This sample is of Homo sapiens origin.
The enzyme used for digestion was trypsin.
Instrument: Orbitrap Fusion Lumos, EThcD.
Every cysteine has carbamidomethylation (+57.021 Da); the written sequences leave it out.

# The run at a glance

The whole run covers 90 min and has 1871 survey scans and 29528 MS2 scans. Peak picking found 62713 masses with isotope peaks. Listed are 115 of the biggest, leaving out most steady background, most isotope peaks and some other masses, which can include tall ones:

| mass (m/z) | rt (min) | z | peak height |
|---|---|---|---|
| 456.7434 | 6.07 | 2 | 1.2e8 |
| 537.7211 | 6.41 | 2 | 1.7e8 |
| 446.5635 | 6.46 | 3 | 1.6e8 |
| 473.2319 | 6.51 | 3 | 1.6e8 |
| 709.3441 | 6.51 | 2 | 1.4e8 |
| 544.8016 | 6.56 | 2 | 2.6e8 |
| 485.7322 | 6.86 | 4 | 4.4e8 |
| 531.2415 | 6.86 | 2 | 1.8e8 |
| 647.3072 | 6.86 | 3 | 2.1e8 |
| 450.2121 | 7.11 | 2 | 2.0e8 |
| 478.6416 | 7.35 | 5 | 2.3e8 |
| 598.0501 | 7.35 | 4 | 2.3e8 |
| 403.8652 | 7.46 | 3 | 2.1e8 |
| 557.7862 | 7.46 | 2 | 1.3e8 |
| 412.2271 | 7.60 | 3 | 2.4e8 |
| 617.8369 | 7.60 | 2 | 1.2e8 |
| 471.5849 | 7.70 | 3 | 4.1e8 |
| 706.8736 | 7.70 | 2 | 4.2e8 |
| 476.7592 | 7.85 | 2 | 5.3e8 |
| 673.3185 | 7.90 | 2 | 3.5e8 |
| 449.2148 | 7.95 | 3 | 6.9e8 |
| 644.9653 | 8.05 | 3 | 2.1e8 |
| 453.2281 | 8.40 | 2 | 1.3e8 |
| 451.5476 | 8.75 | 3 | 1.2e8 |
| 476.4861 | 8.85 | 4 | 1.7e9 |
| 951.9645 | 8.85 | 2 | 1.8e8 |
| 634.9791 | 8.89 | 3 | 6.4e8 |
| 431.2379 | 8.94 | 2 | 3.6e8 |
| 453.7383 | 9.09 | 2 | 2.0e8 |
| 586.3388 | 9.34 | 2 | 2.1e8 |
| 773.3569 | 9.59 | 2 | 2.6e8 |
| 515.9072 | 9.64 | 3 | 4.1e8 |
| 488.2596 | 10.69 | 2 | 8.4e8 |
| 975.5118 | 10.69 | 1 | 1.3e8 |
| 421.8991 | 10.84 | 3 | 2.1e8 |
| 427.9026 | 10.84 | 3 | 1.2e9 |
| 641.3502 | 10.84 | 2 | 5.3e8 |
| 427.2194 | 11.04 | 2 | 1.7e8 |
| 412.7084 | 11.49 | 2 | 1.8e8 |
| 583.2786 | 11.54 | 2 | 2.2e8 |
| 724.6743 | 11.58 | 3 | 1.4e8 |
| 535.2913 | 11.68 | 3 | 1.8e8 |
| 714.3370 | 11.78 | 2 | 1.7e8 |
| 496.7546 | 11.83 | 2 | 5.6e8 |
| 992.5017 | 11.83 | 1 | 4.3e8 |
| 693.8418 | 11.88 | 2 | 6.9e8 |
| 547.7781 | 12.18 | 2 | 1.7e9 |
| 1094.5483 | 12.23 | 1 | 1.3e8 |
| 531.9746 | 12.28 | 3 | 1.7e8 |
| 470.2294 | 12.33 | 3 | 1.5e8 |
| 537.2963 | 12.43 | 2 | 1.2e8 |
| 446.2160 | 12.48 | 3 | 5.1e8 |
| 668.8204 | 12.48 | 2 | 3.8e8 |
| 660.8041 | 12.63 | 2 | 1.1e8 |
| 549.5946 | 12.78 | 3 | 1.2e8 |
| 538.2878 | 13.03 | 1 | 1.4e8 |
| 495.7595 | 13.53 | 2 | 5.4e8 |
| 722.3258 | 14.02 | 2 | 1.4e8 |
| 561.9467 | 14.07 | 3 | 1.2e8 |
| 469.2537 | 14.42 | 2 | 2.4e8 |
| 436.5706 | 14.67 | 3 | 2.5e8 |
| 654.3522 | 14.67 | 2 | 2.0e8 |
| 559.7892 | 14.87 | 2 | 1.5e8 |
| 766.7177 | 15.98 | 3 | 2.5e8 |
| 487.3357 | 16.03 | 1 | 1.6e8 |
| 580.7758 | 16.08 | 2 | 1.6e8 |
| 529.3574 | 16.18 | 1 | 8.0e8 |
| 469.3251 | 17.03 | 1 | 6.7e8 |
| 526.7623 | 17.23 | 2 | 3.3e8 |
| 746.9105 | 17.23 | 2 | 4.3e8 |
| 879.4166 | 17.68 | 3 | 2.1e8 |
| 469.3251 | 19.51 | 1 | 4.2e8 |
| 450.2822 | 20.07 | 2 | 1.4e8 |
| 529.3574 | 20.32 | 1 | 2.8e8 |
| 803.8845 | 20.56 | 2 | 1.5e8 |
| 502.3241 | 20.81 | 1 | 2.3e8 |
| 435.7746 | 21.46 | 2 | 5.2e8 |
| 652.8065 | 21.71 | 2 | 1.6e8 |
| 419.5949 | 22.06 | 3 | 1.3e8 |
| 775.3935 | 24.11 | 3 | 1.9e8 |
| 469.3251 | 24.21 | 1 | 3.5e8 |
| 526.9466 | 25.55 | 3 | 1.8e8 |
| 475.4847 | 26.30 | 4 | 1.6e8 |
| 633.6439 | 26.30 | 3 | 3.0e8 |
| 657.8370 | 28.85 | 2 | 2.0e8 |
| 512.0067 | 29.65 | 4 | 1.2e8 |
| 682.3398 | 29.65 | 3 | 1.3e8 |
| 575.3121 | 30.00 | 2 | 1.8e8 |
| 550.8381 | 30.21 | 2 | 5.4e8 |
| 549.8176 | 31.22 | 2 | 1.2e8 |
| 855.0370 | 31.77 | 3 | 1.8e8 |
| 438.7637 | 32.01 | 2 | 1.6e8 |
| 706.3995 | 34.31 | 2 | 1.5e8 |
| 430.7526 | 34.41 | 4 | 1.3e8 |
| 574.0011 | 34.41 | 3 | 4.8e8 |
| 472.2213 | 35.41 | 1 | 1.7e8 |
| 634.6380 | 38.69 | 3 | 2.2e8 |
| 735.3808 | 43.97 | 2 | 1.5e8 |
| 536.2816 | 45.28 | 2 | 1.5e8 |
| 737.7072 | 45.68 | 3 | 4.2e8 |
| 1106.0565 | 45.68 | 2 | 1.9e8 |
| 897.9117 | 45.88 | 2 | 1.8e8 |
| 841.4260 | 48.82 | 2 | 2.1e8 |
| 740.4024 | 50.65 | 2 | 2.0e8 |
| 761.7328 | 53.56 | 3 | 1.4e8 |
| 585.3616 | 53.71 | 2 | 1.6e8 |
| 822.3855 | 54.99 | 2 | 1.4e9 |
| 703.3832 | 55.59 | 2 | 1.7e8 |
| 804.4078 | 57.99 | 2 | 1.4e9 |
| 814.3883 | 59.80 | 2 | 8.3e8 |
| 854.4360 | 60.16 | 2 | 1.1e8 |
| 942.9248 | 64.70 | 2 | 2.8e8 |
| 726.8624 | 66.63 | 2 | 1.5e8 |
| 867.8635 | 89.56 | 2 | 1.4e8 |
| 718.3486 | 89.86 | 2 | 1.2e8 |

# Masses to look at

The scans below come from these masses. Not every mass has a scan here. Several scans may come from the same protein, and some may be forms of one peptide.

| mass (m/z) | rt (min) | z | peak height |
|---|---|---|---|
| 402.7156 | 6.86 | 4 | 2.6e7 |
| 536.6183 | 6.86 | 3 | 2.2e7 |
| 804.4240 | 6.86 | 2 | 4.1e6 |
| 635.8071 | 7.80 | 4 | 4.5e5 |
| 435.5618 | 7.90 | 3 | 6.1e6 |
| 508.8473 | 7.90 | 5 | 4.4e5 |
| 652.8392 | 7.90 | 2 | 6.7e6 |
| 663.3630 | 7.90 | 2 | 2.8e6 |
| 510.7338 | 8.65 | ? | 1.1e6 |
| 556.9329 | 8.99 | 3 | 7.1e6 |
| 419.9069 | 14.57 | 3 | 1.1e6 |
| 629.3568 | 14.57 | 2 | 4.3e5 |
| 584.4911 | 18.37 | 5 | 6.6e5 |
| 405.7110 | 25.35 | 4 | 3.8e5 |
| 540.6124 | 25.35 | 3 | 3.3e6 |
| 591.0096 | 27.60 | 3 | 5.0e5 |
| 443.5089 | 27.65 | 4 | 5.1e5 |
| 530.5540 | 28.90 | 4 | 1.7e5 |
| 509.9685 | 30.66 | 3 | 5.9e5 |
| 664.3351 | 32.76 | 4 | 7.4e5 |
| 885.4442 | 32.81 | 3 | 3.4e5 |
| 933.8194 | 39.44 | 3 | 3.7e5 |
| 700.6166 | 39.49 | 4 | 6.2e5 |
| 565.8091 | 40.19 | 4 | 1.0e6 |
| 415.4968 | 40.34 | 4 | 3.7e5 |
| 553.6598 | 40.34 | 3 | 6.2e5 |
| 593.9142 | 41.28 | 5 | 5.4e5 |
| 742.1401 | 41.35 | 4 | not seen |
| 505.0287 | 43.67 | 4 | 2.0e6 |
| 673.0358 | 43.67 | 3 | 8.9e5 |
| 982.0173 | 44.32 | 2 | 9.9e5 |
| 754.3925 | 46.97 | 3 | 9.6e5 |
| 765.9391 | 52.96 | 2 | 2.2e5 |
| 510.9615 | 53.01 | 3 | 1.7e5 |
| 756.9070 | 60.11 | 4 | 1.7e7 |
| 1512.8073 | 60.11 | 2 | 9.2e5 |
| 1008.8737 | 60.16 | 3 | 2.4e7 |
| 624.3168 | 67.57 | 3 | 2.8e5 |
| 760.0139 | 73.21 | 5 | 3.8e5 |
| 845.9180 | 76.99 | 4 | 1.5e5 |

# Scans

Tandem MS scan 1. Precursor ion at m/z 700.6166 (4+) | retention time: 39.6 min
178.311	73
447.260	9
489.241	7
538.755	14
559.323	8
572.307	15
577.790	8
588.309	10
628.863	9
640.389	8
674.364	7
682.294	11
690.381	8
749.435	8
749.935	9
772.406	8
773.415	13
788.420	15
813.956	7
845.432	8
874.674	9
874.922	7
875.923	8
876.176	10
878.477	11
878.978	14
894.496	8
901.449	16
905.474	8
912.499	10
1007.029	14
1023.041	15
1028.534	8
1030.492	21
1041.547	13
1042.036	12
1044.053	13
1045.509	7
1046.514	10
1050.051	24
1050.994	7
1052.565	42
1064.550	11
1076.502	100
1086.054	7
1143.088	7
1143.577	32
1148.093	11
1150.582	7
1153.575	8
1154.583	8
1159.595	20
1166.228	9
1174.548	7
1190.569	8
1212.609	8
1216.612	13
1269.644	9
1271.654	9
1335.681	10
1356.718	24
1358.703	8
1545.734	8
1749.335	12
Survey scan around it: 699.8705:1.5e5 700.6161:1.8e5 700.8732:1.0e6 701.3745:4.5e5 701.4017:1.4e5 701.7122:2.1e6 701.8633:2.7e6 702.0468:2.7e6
Best hit: LEQLELEKQKLQEEQENAPEFVK
Confidence in the match: 0.99
Ions assigned:
690.381 y6
1190.569 y10
674.364 z6
1045.509 z9
1174.548 z10
1086.054 z18²⁺
1150.582 z19²⁺
628.863 c10²⁺
749.435 c12²⁺
813.956 c13²⁺
878.477 c14²⁺
1007.029 c16²⁺
1148.093 c19²⁺
1212.609 c20²⁺
1335.681 c22²⁺
1545.734 z13+H
749.935 c12²⁺+i
878.978 c14²⁺+i
Further peaks fit a co-eluting peptide: ALGLEESLVQEGR [z=2] - y4 489.241, y5 588.309, y7 788.420, b9 912.499, y9 1046.514, y10 1159.595, y11 1216.612

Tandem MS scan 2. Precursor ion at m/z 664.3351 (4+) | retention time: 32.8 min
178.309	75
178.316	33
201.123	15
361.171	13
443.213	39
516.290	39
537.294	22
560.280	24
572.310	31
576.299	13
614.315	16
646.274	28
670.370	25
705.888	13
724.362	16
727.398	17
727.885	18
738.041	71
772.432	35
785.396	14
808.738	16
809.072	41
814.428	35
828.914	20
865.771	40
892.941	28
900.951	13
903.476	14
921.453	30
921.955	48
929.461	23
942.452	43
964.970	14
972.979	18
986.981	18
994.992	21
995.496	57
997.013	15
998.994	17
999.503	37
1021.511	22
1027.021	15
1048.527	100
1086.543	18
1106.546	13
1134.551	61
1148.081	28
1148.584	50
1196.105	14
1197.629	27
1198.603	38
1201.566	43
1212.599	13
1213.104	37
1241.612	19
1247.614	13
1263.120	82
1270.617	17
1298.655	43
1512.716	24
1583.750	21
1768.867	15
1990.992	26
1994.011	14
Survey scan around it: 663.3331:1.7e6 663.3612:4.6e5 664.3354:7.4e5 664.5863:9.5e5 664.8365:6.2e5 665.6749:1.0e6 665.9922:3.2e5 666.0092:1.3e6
Best hit: VDEVPGLSGQSDDVPAGKDIVDGKEK
Confidence in the match: 0.99
Ions assigned:
576.299 y5
903.476 y8
516.290 y9²⁺
900.951 y17²⁺
929.461 y18²⁺
972.979 y19²⁺
738.041 y22³⁺
560.280 z5
772.432 z7
572.310 z11²⁺
670.370 z13²⁺
727.885 z14²⁺
785.396 z15²⁺
828.914 z16²⁺
892.941 z17²⁺
921.453 z18²⁺
964.970 z19²⁺
1021.511 z20²⁺
1148.081 z23²⁺
1212.599 z24²⁺
808.738 z24³⁺
443.213 b4
361.171 c3
614.315 c6
727.398 c7
814.428 c8
999.503 c10
1086.543 c11
1201.566 c12
1512.716 c15
1583.750 c16
1768.867 c18
942.452 c19²⁺
998.994 c20²⁺
1048.527 c21²⁺
1134.551 c23²⁺
1198.603 c24²⁺
1263.120 c25²⁺
201.123 internal-LS
809.072 z24³⁺+i
921.955 z18²⁺+i
1148.584 z23²⁺+i

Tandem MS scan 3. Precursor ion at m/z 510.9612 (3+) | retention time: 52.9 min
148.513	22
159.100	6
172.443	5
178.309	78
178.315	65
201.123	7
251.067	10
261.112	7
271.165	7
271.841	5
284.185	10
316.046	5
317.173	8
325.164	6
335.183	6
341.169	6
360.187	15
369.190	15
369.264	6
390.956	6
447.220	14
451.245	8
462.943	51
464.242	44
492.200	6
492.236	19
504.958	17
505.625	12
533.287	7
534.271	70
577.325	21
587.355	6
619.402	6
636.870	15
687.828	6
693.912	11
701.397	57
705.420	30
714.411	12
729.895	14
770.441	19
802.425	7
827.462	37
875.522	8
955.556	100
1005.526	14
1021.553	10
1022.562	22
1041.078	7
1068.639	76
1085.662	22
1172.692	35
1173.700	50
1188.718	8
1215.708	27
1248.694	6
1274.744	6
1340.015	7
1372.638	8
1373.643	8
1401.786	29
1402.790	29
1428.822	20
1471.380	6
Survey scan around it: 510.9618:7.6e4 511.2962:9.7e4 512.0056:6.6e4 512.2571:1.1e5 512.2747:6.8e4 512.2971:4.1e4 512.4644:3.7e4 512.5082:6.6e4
Best hit: SGPTSLPLGKLFWK
Confidence in the match: 0.99
Ions assigned:
1188.718 y10
693.912 y12²⁺
462.943 y12³⁺
317.173 z2
464.242 z3
577.325 z4
705.420 z5
875.522 z7
1085.662 z9
1172.692 z10
714.411 z13²⁺
360.187 c4
447.220 c5
770.441 c8
827.462 c9
955.556 c10
1068.639 c11
1215.708 c12
1401.786 c13
701.397 c13²⁺
636.870 y11-NH3²⁺
1173.700 z10+H
1274.744 z11+H
1428.822 z13+H
504.958 parent-H2O³⁺
201.123 internal-SL
1402.790 c13+i

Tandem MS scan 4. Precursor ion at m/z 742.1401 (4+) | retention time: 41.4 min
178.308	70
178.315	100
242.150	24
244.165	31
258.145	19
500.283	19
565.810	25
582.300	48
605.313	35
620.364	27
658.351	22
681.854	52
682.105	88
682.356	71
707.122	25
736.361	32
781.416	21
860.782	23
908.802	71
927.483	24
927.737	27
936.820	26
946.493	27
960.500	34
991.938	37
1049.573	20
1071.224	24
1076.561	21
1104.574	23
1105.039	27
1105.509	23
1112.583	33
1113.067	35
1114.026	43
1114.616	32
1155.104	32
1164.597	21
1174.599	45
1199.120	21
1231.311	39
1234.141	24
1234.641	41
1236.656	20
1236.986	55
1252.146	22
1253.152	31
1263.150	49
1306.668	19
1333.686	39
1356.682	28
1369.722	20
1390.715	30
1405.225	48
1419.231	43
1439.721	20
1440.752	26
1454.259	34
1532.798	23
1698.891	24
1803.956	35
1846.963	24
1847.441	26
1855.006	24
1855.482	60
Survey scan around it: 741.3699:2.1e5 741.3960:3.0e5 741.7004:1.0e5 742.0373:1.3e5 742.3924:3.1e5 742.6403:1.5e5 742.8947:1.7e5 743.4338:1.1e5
Best hit: AAVPSGASTGIYEALELRDGDKQRYLGK
Confidence in the match: 0.90
Ions assigned:
1112.583 y19²⁺
908.802 y25³⁺
681.854 y25⁴⁺
620.364 z5
582.300 z10²⁺
781.416 z13²⁺
1104.574 z19²⁺
1155.104 z20²⁺
1234.141 z22²⁺
242.150 b3
500.283 c6
658.351 c8
1803.956 c18
1252.146 c24²⁺
1333.686 c25²⁺
1049.573 z9+H
1164.597 z10+H
1234.641 b24-H2O²⁺
682.105 y25⁴⁺+i
682.356 y25⁴⁺+2i

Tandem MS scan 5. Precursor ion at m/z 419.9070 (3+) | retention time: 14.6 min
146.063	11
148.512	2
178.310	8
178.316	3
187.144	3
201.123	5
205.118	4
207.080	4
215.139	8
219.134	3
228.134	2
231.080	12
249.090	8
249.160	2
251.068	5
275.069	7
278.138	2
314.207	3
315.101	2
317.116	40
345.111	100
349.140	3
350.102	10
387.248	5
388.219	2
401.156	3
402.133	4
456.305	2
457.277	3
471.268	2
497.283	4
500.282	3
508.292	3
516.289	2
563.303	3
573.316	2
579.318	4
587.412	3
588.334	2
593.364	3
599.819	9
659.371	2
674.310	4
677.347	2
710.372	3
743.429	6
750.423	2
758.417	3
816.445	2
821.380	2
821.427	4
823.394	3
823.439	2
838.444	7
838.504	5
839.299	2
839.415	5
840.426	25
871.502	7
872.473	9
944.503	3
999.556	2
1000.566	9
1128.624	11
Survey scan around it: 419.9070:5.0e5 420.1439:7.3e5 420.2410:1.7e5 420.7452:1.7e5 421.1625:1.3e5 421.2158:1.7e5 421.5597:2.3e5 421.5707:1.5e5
Best hit: LEQLELEKQK
Confidence in the match: 0.99
Ions assigned:
508.292 y8²⁺
387.248 z3
516.289 z4
758.417 z6
871.502 z7
999.556 z8
500.282 z8²⁺
388.219 c3
743.429 c6
872.473 c7
1000.566 c8
1128.624 c9
215.139 a2

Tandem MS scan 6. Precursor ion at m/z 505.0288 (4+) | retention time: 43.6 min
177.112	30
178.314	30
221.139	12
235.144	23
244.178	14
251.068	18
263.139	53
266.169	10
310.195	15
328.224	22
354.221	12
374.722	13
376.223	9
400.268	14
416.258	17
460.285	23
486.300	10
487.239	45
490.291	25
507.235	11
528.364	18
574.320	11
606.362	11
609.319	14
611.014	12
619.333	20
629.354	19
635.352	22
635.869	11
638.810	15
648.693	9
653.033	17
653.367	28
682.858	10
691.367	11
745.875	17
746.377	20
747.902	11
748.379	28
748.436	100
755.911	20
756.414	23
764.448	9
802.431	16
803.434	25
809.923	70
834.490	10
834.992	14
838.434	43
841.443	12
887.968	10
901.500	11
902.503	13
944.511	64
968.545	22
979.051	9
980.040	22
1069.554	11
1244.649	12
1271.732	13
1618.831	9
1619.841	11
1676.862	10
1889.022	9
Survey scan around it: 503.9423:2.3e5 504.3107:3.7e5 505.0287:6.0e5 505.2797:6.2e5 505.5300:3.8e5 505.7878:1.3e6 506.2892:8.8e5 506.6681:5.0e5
Best hit: DAM[Oxidation]RLGAEVYHTLKGVIK
Confidence in the match: 0.99
Ions assigned:
764.448 y14²⁺
611.014 y16³⁺
244.178 z2
400.268 z4
528.364 z5
635.869 z11²⁺
834.490 z15²⁺
629.354 z17³⁺
507.235 c4
748.379 c7
638.810 c11²⁺
745.875 c13²⁺
1618.831 c14
809.923 c14²⁺
838.434 c15²⁺
887.968 c16²⁺
944.511 c17²⁺
1271.732 z11+H
746.377 c13²⁺+i
834.992 z15²⁺+i
1619.841 c14+i

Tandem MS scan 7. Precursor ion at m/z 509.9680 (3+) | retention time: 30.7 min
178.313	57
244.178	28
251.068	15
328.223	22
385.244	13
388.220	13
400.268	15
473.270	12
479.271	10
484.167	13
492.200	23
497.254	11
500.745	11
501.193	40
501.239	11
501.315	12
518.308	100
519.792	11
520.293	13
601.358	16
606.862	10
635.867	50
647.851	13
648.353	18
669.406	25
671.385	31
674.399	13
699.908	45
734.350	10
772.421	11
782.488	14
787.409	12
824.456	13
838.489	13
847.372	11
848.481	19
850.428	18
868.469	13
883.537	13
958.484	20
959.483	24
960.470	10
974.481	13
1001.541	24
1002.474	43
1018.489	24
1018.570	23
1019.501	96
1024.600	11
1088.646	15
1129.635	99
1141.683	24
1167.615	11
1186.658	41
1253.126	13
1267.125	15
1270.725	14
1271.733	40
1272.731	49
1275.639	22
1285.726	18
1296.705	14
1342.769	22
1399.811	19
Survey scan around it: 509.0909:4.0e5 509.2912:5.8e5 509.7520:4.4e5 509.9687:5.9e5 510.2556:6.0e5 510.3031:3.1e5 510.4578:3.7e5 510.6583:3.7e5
Compared with scan 6, the neutral mass is about 489.20 Da lighter. Shared peaks include scan 6's z2, z4 and z11²⁺. Shifted by that mass, divided by the ion's charge: scan 6's c14 to 1129.635 (c10 here), c17²⁺ to 699.908 (c13²⁺ here).
Best hit: LGAEVYHTLKGVIK
Confidence in the match: 0.99
Ions assigned:
244.178 z2
400.268 z4
1141.683 z10
1270.725 z11
635.867 z11²⁺
671.385 z12²⁺
388.220 c4
787.409 c7
1001.541 c9
1129.635 c10
1186.658 c11
1285.726 c12
699.908 c13²⁺
1271.733 z11+H
1342.769 z12+H
1272.731 z11+H+i

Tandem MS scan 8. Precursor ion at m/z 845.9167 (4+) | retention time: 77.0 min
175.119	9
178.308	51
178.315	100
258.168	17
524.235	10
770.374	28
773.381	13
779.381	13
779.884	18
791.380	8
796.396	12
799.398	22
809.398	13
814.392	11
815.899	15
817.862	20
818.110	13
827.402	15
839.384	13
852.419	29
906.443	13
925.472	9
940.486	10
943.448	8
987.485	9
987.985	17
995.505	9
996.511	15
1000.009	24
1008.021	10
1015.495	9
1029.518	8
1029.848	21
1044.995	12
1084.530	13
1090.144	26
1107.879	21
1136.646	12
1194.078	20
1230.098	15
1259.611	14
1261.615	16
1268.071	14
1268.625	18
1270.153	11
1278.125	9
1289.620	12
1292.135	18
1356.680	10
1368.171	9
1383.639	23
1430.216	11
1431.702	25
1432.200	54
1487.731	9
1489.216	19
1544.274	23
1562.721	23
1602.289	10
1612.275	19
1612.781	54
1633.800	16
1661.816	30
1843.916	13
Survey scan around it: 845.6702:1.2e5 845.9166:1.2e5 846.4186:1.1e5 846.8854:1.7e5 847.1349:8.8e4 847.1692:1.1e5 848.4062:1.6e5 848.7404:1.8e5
Best hit: YDLDFKSPTDPSRYITGDQLGALYQDFVR
Confidence in the match: 0.99
Ions assigned:
175.119 y1
827.402 y6
940.486 y7
1008.021 y17²⁺
258.168 z2
995.505 z8
1000.009 z17²⁺
1292.135 z23²⁺
1029.518 z27³⁺
814.392 b22³⁺
906.443 b24³⁺
524.235 c4
799.398 c6
1084.530 c9
1383.639 c12
770.374 c13²⁺
987.485 c17²⁺
1044.995 c18²⁺
1194.078 c21²⁺
796.396 c21³⁺
1431.702 c25²⁺
1489.216 c26²⁺
1612.275 c28²⁺
809.398 y6-H2O
925.472 z7+H
996.511 z8+H
1843.916 z16+H
1268.625 b23-H2O²⁺
987.985 c17²⁺+i
1029.848 z27³⁺+i
1432.200 c25²⁺+i
1612.781 c28²⁺+i

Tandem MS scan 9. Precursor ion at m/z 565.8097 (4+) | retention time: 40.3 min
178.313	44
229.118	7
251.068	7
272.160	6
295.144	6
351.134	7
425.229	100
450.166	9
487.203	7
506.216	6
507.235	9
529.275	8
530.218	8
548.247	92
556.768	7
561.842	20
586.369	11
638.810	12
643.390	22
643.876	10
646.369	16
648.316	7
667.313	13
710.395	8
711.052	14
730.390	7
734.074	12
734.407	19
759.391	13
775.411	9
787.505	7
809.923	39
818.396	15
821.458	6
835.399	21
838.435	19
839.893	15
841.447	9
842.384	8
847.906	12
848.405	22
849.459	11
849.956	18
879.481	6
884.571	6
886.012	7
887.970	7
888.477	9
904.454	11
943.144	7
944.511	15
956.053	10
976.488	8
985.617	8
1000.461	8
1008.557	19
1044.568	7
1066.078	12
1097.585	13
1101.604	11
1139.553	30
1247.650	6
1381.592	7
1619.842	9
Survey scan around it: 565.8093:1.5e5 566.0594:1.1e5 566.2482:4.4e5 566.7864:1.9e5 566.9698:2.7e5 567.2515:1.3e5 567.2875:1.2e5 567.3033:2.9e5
Compared with scan 6, this peptide measures about 243.12 Da heavier. Recurring here: scan 6's c4, c11²⁺, c14²⁺, c15²⁺, c16²⁺ and c17²⁺. Moved by the same mass, divided by the ion's charge: that scan's y14²⁺ to 886.012 (y16²⁺ here), z4 to 643.390 (z6 here), z15²⁺ to 956.053 (z17²⁺ here), z17³⁺ to 710.395 (z19³⁺ here).
Best hit: DAM[Oxidation]RLGAEVYHTLKGVIKDK
Confidence in the match: 0.99
Ions assigned:
787.505 y7
886.012 y16²⁺
586.369 z5
643.390 z6
884.571 z8
985.617 z9
561.842 z10²⁺
821.458 z15²⁺
956.053 z17²⁺
710.395 z19³⁺
351.134 c3
507.235 c4
976.488 c9
1139.553 c10
638.810 c11²⁺
809.923 c14²⁺
838.435 c15²⁺
887.970 c16²⁺
944.511 c17²⁺
1008.557 c18²⁺
1066.078 c19²⁺
711.052 c19³⁺
842.384 b8-H2O
888.477 c16²⁺+i

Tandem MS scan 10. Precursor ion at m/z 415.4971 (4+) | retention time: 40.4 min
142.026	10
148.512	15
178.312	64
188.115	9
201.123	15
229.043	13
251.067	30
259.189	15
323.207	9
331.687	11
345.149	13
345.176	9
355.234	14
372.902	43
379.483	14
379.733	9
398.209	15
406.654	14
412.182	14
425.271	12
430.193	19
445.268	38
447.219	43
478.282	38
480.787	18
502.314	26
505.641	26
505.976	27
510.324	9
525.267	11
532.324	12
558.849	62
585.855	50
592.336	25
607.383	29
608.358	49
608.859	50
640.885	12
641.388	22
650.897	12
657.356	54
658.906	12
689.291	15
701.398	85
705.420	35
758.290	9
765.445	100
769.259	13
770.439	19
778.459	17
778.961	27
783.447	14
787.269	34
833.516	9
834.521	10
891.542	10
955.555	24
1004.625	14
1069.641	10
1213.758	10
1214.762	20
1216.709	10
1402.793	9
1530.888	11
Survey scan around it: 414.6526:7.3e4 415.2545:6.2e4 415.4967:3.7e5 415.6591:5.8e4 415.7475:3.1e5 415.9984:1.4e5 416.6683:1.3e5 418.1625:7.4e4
Relative to scan 3, this peptide measures about 128.10 Da heavier. Recurring here: that scan's c5, c8, c10 and c13²⁺. Shifted by that mass, divided by the ion's charge: scan 3's y12³⁺ to 505.641 (y13³⁺ here), z2 to 445.268 (z3 here), z3 to 592.336 (z4 here), z4 to 705.420 (z5 here), z5 to 833.516 (z6 here).
Best hit: SGPTSLPLGKLFWKK
Confidence in the match: 0.99
Ions assigned:
608.358 y4
425.271 y6²⁺
510.324 y8²⁺
558.849 y9²⁺
372.902 y9³⁺
658.906 y11²⁺
505.641 y13³⁺
379.483 y13⁴⁺
259.189 z2
445.268 z3
592.336 z4
705.420 z5
833.516 z6
502.314 z8²⁺
1213.758 z10
607.383 z10²⁺
650.897 z11²⁺
778.459 z14²⁺
430.193 b5
447.219 c5
657.356 c7
770.439 c8
955.555 c10
478.282 c10²⁺
701.398 c13²⁺
765.445 c14²⁺
834.521 z6+H
891.542 z7+H
1004.625 z8+H
1214.762 z10+H
412.182 b5-H2O
525.267 b6-H2O
201.123 internal-SL
379.733 y13⁴⁺+i
505.976 y13³⁺+i
778.961 z14²⁺+i

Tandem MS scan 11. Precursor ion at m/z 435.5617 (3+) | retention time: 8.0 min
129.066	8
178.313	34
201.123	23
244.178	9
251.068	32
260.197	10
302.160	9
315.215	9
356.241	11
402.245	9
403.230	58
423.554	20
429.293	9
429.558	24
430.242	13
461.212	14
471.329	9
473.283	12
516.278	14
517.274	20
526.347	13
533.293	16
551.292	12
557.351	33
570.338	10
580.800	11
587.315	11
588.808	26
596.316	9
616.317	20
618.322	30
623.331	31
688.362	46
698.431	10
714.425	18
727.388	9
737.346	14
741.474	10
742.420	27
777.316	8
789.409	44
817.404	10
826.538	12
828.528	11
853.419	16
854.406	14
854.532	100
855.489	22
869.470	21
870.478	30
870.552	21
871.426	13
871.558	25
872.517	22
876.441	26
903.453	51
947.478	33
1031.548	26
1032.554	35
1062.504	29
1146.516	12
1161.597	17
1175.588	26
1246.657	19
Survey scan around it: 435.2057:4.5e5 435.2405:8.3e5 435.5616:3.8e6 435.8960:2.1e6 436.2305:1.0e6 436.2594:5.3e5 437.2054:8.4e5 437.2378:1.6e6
Best hit: GAEKSPTTSADLK
Confidence in the match: 0.99
Ions assigned:
260.197 y2
533.293 y5
588.808 y11²⁺
244.178 z2
430.242 z4
517.274 z5
618.322 z6
903.453 z9
1031.548 z10
516.278 z10²⁺
580.800 z11²⁺
616.317 z12²⁺
129.066 b2
403.230 c4
587.315 c6
688.362 c7
789.409 c8
876.441 c9
947.478 c10
1062.504 c11
1175.588 c12
1032.554 z10+H
1161.597 z11+H
429.558 parent-H2O³⁺

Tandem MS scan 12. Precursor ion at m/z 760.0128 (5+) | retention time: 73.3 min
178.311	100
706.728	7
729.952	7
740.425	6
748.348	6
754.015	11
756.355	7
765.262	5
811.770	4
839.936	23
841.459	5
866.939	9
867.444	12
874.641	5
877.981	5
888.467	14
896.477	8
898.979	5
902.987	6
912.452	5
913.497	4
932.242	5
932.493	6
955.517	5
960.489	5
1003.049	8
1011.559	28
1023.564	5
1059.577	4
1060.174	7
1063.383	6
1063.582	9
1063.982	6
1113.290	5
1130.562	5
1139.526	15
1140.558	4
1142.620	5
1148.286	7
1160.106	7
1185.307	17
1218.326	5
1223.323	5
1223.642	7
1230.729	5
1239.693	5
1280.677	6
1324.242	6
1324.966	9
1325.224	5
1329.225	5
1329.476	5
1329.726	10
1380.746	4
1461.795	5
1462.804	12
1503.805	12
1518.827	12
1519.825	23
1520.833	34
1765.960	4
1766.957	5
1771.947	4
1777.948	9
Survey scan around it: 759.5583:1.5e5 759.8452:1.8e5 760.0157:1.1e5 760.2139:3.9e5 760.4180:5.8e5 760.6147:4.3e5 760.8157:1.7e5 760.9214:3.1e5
Best hit: ELPLYRHIAQLAGNSDLILPVPAFNVINGGSHAGNK
Confidence in the match: 0.60
Ions assigned:
839.936 y17²⁺
896.477 y18²⁺
1185.307 y34³⁺
888.467 z18²⁺
1223.642 z25²⁺
1462.804 b13
1003.049 b18²⁺
1059.577 b19²⁺
706.728 b19³⁺
740.425 c13²⁺
1011.559 c18²⁺
1503.805 y30-H2O²⁺

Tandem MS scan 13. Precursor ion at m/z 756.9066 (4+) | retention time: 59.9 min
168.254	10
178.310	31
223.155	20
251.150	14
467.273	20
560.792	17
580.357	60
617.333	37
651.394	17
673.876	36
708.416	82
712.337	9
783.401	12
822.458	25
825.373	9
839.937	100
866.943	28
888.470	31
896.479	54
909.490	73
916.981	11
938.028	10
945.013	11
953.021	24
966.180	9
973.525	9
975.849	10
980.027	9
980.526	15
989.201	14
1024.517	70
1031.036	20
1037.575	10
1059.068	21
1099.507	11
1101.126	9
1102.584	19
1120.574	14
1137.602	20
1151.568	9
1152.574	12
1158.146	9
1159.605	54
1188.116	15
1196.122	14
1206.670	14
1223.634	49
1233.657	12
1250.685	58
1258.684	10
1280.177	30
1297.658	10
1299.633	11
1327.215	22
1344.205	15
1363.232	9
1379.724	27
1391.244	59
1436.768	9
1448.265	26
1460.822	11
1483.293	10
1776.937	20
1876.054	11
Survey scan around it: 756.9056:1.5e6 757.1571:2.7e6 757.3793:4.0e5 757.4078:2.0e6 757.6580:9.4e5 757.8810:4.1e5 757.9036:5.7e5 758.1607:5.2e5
Best hit: HIAQLAGNSDLILPVPAFNVINGGSHAGNK
Confidence in the match: 0.99
Ions assigned:
839.937 y17²⁺
896.479 y18²⁺
953.021 y19²⁺
1196.122 y24²⁺
825.373 z9
1151.568 z12
783.401 z16²⁺
888.470 z18²⁺
945.013 z19²⁺
1059.068 z21²⁺
1102.584 z22²⁺
1159.605 z23²⁺
1188.116 z24²⁺
1223.634 z25²⁺
1280.177 z26²⁺
1344.205 z27²⁺
1379.724 z28²⁺
251.150 b2
1120.574 b11
560.792 b11²⁺
1233.657 b12
617.333 b12²⁺
673.876 b13²⁺
467.273 c4
580.357 c5
651.394 c6
708.416 c7
822.458 c8
909.490 c9
1024.517 c10
1137.602 c11
1250.685 c12
1460.822 c14
938.028 c18²⁺
1101.126 c21²⁺
1158.146 c22²⁺
1258.684 c25²⁺
1327.215 c26²⁺
1391.244 c28²⁺
1448.265 c29²⁺
712.337 z8+H
1152.574 z12+H
1776.937 z18+H
223.155 a2

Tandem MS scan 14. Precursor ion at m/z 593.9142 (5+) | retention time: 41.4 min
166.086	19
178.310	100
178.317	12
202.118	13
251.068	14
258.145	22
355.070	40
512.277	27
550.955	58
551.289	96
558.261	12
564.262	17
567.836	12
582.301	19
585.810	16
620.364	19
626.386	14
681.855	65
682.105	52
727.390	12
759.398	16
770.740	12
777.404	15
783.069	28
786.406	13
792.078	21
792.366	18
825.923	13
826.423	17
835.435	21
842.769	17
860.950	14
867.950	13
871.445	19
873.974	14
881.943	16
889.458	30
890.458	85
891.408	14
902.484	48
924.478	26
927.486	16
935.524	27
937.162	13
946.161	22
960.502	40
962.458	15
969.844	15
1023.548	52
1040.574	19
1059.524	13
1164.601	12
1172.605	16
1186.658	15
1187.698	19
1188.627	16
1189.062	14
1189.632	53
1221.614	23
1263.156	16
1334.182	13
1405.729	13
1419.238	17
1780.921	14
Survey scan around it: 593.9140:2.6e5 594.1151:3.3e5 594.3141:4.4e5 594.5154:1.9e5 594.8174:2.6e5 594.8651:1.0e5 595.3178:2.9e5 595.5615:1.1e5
Best hit: AAVPSGASTGIYEALELRDGDKQRYLGK
Confidence in the match: 0.90
Ions assigned:
620.364 z5
582.301 z10²⁺
759.398 c9
1221.614 c13
1405.729 c15
902.484 c18²⁺
783.069 c23³⁺
889.458 c25³⁺
946.161 c27³⁺
1164.601 z10+H

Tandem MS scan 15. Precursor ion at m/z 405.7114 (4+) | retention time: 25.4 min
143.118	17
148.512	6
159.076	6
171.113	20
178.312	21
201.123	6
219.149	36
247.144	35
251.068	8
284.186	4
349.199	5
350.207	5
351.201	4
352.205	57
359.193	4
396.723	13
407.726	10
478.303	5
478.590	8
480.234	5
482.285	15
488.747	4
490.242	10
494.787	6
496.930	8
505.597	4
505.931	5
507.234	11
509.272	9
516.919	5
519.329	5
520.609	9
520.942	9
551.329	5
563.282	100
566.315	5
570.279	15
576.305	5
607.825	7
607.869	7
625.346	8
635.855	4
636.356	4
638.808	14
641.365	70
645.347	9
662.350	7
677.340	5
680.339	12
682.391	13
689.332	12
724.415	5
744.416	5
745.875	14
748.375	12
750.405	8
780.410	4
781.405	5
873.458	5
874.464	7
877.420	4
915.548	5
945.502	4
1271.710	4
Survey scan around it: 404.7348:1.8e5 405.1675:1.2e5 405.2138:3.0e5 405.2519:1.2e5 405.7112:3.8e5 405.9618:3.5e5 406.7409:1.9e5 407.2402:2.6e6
Against scan 6, this peptide measures about 397.27 Da lighter. The peaks in common include scan 6's c4, c7, c11²⁺ and c13²⁺. Moved by the same mass, divided by the ion's charge: scan 6's c16²⁺ to 689.332 (c12²⁺ here), y16³⁺ to 478.590 (y12³⁺ here), z15²⁺ to 635.855 (z11²⁺ here), z17³⁺ to 496.930 (z13³⁺ here).
Best hit: DAM[Oxidation]RLGAEVYHTLK
Confidence in the match: 0.99
Ions assigned:
509.272 y9²⁺
478.590 y12³⁺
359.193 y12⁴⁺
482.285 z4
645.347 z5
744.416 z6
873.458 z7
635.855 z11²⁺
496.930 z13³⁺
480.234 b9²⁺
507.234 c4
677.340 c6
748.375 c7
877.420 c8
488.747 c9²⁺
570.279 c10²⁺
638.808 c11²⁺
689.332 c12²⁺
745.875 c13²⁺
874.464 z7+H
945.502 z8+H
1271.710 z11+H
159.076 a2
636.356 z11²⁺+i

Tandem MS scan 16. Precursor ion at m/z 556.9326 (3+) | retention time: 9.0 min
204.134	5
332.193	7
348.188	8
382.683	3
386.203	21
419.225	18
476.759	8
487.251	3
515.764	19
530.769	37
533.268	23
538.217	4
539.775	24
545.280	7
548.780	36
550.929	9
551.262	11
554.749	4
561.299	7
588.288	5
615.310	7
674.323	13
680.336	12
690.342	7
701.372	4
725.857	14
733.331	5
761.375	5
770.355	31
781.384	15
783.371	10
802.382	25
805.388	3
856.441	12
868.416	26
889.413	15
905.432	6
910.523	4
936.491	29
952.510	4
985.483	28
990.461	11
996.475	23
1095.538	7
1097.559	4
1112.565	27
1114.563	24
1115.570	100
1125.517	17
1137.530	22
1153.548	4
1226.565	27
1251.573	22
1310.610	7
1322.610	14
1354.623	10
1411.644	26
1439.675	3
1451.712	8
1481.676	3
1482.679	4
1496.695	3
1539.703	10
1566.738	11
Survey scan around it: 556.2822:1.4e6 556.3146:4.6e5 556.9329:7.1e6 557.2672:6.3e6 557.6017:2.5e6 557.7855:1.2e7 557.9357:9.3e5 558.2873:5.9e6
Best hit: SDKANFTSQETQGAGK
Confidence in the match: 0.99
Ions assigned:
204.134 y2
332.193 y4
561.299 y6
690.342 y7
905.432 y9
1153.548 y11
545.280 z6
674.323 z7
802.382 z8
889.413 z9
990.461 z10
1137.530 z11
1251.573 z12
1322.610 z13
725.857 z14²⁺
783.371 z15²⁺
382.683 b7²⁺
554.749 b10²⁺
733.331 b14²⁺
348.188 c3
419.225 c4
533.268 c5
680.336 c6
781.384 c7
868.416 c8
996.475 c9
1125.517 c10
1226.565 c11
1354.623 c12
1411.644 c13
1482.679 c14
1539.703 c15
770.355 c15²⁺
1451.712 z14+H
1566.738 z15+H
1481.676 c14-H
550.929 parent-H2O³⁺
551.262 parent-NH3³⁺

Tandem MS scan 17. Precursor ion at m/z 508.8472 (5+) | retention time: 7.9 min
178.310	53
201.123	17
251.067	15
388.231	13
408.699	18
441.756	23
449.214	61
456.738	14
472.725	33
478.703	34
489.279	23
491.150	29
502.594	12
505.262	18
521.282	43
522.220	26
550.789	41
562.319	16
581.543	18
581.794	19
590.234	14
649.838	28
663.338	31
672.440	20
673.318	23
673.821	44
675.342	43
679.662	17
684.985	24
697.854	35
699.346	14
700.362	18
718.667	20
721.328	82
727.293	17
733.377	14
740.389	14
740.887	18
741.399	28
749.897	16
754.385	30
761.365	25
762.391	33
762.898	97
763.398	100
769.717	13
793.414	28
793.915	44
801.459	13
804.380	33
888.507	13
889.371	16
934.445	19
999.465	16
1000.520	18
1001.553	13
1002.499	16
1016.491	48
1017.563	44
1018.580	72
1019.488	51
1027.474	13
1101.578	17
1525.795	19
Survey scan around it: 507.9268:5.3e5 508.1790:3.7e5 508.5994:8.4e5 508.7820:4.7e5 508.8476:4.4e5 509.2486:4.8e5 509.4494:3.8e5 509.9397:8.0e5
Best hit: GCNPSGHTQSVTTPEPAKEGTKEK
Confidence in the match: 0.99
Ions assigned:
562.319 y5
388.231 z3
489.279 z4
675.342 z6
550.789 z10²⁺
649.838 z12²⁺
700.362 z13²⁺
749.897 z14²⁺
793.414 z15²⁺
699.346 z20³⁺
769.717 z22³⁺
590.234 c6
727.293 c7
478.703 c9²⁺
522.220 c10²⁺
721.328 c14²⁺
684.985 c20³⁺
718.667 c21³⁺
761.365 c22³⁺
804.380 c23³⁺
1101.578 z10+H
793.915 z15²⁺+i

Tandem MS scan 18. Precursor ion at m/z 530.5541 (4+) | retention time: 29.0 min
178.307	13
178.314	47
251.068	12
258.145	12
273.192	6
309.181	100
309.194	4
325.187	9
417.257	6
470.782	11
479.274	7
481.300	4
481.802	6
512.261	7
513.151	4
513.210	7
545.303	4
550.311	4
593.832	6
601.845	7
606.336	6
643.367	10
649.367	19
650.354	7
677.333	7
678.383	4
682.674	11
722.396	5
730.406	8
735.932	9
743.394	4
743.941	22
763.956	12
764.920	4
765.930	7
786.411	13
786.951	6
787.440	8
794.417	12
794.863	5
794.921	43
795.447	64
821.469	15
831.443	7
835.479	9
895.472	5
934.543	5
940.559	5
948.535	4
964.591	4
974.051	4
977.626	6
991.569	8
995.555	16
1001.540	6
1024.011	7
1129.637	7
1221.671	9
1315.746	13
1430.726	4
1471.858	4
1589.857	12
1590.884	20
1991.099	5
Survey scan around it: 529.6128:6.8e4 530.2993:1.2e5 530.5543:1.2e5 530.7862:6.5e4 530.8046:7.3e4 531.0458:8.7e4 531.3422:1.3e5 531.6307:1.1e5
Relative to scan 7, the neutral mass is about 591.31 Da heavier. The peaks in common include scan 7's c9 and c10. Moved by the same mass, divided by the ion's charge: scan 7's c13²⁺ to 995.555 (c18²⁺ here), z2 to 835.479 (z7 here), z4 to 991.569 (z9 here).
Best hit: LGAEVYHTLKGVIKDKYGK
Confidence in the match: 0.99
Ions assigned:
743.941 y13²⁺
479.274 z4
722.396 z6
835.479 z7
934.543 z8
991.569 z9
735.932 z13²⁺
650.354 c6
1001.540 c9
1129.637 c10
593.832 c11²⁺
643.367 c12²⁺
763.956 c14²⁺
821.469 c15²⁺
995.555 c18²⁺
1471.858 z13+H
1991.099 z18+H

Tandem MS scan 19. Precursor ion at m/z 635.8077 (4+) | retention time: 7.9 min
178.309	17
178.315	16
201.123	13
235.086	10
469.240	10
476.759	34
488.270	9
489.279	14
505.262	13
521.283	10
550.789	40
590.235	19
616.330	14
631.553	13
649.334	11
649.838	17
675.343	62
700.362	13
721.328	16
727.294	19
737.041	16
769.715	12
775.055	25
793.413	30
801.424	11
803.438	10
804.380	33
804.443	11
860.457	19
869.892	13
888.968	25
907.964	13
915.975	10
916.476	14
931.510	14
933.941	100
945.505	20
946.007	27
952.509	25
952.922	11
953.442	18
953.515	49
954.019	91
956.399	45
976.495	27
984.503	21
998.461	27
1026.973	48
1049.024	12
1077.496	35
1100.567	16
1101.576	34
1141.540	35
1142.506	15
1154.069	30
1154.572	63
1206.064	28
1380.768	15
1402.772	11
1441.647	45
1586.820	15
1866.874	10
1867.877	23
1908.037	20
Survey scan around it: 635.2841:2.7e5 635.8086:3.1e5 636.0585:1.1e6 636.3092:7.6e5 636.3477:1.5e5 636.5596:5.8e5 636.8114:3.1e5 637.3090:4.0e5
Same neutral mass as scan 17, in a different charge state and at about the same time. Recurring here: scan 17's c23³⁺, z4, z6, z10²⁺, z12²⁺, z13²⁺, z15²⁺ and z22³⁺.
Best hit: GCNPSGHTQSVTTPEPAKEGTKEK
Confidence in the match: 0.99
Ions assigned:
801.424 y15²⁺
915.975 y17²⁺
984.503 y18²⁺
737.041 y21³⁺
775.055 y22³⁺
489.279 z4
675.343 z6
803.438 z7
1100.567 z10
550.789 z10²⁺
649.838 z12²⁺
700.362 z13²⁺
793.413 z15²⁺
907.964 z17²⁺
976.495 z18²⁺
1154.069 z22²⁺
769.715 z22³⁺
235.086 c2
590.235 c6
727.294 c7
956.399 c9
1142.506 c11
1441.647 c14
721.328 c14²⁺
869.892 c17²⁺
1866.874 c18
933.941 c18²⁺
998.461 c19²⁺
1026.973 c20²⁺
1077.496 c21²⁺
1141.540 c22²⁺
1206.064 c23²⁺
804.380 c23³⁺
488.270 y4-NH3
649.334 y12-NH3²⁺
804.443 z7+H
1101.576 z10+H
1586.820 z15+H
631.553 parent-NH3⁴⁺
201.123 internal-VT
916.476 y17²⁺+i
1154.572 z22²⁺+i
1867.877 c18+i

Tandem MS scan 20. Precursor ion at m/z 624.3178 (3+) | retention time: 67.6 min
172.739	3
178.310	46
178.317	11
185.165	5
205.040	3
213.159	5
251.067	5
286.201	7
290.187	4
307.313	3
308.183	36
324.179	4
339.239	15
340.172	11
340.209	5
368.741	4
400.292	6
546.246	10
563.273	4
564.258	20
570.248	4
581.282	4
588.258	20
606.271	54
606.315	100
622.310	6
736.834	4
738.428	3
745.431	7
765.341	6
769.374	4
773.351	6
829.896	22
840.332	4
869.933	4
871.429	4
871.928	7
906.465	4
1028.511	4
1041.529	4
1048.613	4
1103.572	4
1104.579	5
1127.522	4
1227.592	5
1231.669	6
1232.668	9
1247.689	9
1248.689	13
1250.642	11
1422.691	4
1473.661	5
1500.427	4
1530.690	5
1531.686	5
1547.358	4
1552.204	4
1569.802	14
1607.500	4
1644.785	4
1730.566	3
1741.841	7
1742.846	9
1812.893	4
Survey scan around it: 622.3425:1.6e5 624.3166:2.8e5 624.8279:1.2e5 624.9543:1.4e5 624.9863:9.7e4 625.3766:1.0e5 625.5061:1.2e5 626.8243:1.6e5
Best hit: IVIGMDVAASEFYRDGK
Confidence in the match: 0.99
Ions assigned:
773.351 y14²⁺
829.896 y15²⁺
622.310 z5
769.374 z6
1127.522 z10
564.258 z10²⁺
736.834 z13²⁺
765.341 z14²⁺
213.159 b2
400.292 c4
745.431 c7
1103.572 c11
1250.642 c12
1569.802 c14
1741.841 c16
871.429 c16²⁺
563.273 y10-H2O²⁺
1227.592 z11+H
1473.661 z13+H
1530.690 z14+H
1742.846 z16+H
185.165 a2
871.928 c16²⁺+i
1531.686 z14+H+i

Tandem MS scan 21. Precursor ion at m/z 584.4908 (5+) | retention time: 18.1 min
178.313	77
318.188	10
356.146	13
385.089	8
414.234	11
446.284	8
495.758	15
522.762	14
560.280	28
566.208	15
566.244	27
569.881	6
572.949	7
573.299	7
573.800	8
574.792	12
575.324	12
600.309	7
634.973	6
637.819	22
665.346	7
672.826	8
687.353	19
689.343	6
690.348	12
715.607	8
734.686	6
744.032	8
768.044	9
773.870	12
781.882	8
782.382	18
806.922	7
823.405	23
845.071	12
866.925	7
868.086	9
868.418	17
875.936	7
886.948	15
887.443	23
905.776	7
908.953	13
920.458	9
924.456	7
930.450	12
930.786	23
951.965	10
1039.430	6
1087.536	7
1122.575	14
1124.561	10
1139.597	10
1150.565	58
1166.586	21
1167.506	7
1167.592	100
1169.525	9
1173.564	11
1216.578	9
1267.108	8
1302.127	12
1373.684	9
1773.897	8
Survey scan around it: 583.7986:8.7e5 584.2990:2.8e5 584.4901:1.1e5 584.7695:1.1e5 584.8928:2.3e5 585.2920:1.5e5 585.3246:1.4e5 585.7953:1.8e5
Best hit: unassigned

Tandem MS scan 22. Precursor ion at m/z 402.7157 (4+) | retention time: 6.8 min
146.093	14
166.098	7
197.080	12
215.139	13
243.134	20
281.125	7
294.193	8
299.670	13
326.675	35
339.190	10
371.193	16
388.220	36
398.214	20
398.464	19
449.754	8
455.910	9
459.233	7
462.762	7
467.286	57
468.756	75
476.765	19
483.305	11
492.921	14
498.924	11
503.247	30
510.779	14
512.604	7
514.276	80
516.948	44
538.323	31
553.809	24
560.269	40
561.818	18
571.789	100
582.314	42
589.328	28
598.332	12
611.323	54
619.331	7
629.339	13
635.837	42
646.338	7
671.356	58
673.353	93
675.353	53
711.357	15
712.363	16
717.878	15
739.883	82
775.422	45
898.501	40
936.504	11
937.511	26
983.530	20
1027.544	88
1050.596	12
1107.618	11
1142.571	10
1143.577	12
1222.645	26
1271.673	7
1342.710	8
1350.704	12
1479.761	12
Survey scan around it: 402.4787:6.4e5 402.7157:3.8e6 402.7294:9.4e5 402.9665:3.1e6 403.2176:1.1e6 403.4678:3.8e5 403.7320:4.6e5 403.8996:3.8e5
Best hit: IEQDGIKPEDKAHK
Confidence in the match: 0.99
Ions assigned:
483.305 y4
598.332 y5
299.670 y5²⁺
476.765 y8²⁺
561.818 y10²⁺
619.331 y11²⁺
455.910 y12³⁺
498.924 y13³⁺
339.190 z3
467.286 z4
582.314 z5
711.357 z6
936.504 z8
468.756 z8²⁺
553.809 z10²⁺
611.323 z11²⁺
675.353 z12²⁺
243.134 b2
371.193 b3
388.220 c3
503.247 c4
560.269 c5
673.353 c6
898.501 c8
449.754 c8²⁺
1027.544 c9
514.276 c9²⁺
1142.571 c10
571.789 c10²⁺
635.837 c11²⁺
671.356 c12²⁺
739.883 c13²⁺
712.363 z6+H
937.511 z8+H
1050.596 z9+H
1107.618 z10+H
1222.645 z11+H
1350.704 z12+H
215.139 a2
398.214 parent-H2O⁴⁺
398.464 parent-NH3⁴⁺
1143.577 c10+i

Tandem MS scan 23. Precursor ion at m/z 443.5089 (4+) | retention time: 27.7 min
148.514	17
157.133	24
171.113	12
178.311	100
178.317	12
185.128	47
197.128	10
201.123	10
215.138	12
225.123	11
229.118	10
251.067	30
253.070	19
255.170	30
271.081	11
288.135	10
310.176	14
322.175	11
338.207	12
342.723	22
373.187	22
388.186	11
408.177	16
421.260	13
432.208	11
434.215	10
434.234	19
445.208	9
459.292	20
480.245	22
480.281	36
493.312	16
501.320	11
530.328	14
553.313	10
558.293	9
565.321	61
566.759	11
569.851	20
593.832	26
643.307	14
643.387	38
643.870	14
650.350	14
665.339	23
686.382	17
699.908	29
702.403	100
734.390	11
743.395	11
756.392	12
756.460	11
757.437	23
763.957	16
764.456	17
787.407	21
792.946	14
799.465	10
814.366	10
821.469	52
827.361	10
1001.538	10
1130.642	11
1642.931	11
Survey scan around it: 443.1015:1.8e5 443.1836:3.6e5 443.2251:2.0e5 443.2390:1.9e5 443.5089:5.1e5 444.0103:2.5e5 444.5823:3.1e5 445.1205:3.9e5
Compared with scan 7, this peptide measures about 243.12 Da heavier. Shared peaks include scan 7's c7, c9 and c13²⁺. Shifted by that mass, divided by the ion's charge: scan 7's z4 to 643.387 (z6 here), z12²⁺ to 792.946 (z14²⁺ here).
Best hit: LGAEVYHTLKGVIKDK
Confidence in the match: 0.99
Ions assigned:
501.320 y9²⁺
569.851 y10²⁺
553.313 y15³⁺
643.387 z6
493.312 z9²⁺
792.946 z14²⁺
171.113 b2
650.350 c6
787.407 c7
1001.538 c9
565.321 c10²⁺
593.832 c11²⁺
699.908 c13²⁺
763.957 c14²⁺
821.469 c15²⁺
764.456 c14²⁺+i

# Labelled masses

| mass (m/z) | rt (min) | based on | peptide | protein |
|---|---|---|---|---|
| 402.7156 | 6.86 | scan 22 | IEQDGIKPEDKAHK | GAP43 |
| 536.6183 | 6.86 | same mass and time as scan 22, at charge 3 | IEQDGIKPEDKAHK | GAP43 |
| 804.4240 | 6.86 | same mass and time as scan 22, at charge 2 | IEQDGIKPEDKAHK | GAP43 |
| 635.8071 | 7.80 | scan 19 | GCNPSGHTQSVTTPEPAKEGTKEK | BCAS1 |
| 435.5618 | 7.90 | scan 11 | GAEKSPTTSADLK | BCAS1 |
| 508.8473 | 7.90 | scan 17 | GCNPSGHTQSVTTPEPAKEGTKEK | BCAS1 |
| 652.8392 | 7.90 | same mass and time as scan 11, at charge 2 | GAEKSPTTSADLK | BCAS1 |
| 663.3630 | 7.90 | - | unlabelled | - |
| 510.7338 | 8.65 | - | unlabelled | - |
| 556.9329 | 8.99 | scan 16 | SDKANFTSQETQGAGK | BCAS1 |
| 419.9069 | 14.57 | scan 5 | LEQLELEKQK | FAM107B |
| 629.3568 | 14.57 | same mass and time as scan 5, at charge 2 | LEQLELEKQK | FAM107B |
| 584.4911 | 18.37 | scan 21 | unlabelled | - |
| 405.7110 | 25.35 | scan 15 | DAM[Oxidation]RLGAEVYHTLK | ENO2 |
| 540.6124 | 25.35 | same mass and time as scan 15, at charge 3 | DAM[Oxidation]RLGAEVYHTLK | ENO2 |
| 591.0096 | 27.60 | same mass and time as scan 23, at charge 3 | LGAEVYHTLKGVIKDK | ENO2 |
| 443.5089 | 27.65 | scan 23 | LGAEVYHTLKGVIKDK | ENO2 |
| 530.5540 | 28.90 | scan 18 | LGAEVYHTLKGVIKDKYGK | ENO2 |
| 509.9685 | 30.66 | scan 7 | LGAEVYHTLKGVIK | ENO2 |
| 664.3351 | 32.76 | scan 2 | VDEVPGLSGQSDDVPAGKDIVDGKEK | BCAS1 |
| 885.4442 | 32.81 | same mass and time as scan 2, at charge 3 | VDEVPGLSGQSDDVPAGKDIVDGKEK | BCAS1 |
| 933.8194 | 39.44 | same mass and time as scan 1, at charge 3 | LEQLELEKQKLQEEQENAPEFVK | FAM107B |
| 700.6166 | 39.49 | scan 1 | LEQLELEKQKLQEEQENAPEFVK | FAM107B |
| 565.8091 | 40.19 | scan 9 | DAM[Oxidation]RLGAEVYHTLKGVIKDK | ENO2 |
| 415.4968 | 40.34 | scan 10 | SGPTSLPLGKLFWKK | BCAS1 |
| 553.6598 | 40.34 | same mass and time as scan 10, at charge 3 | SGPTSLPLGKLFWKK | BCAS1 |
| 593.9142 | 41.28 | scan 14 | AAVPSGASTGIYEALELRDGDKQRYLGK | ENO2 |
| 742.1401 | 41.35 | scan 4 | AAVPSGASTGIYEALELRDGDKQRYLGK | ENO2 |
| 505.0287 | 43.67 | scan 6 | DAM[Oxidation]RLGAEVYHTLKGVIK | ENO2 |
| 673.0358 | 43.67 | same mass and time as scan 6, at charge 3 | DAM[Oxidation]RLGAEVYHTLKGVIK | ENO2 |
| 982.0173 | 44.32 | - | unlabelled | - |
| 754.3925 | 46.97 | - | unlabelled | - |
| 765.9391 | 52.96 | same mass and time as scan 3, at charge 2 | SGPTSLPLGKLFWK | BCAS1 |
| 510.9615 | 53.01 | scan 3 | SGPTSLPLGKLFWK | BCAS1 |
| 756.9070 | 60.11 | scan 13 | HIAQLAGNSDLILPVPAFNVINGGSHAGNK | ENO2 |
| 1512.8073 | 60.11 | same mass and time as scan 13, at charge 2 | HIAQLAGNSDLILPVPAFNVINGGSHAGNK | ENO2 |
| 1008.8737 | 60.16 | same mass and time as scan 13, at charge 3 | HIAQLAGNSDLILPVPAFNVINGGSHAGNK | ENO2 |
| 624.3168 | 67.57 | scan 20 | IVIGMDVAASEFYRDGK | ENO2 |
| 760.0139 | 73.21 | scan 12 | ELPLYRHIAQLAGNSDLILPVPAFNVINGGSHAGNK (uncertain) | ENO2, if the peptide is right |
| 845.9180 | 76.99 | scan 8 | YDLDFKSPTDPSRYITGDQLGALYQDFVR | ENO2 |

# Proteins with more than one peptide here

- Scans 1 and 5: 2 peptides of Protein FAM107B (FAM107B, Q9H098). These scans cover residues 91-113 of its 131 residues.
- Scans 2, 3, 10, 11, 16, 17 and 19: 6 peptides of Breast carcinoma-amplified sequence 1 (BCAS1, O75363). These scans cover residues 224-249, 310-338 and 342-380 of its 584 residues.
- Scans 4, 6, 7, 8, 9, 13, 14, 15, 18, 20 and 23: 10 peptides of Gamma-enolase (ENO2, P09104). These scans cover residues 33-60, 133-162, 180-202 and 240-285 of its 434 residues. Scan 12 may belong here too.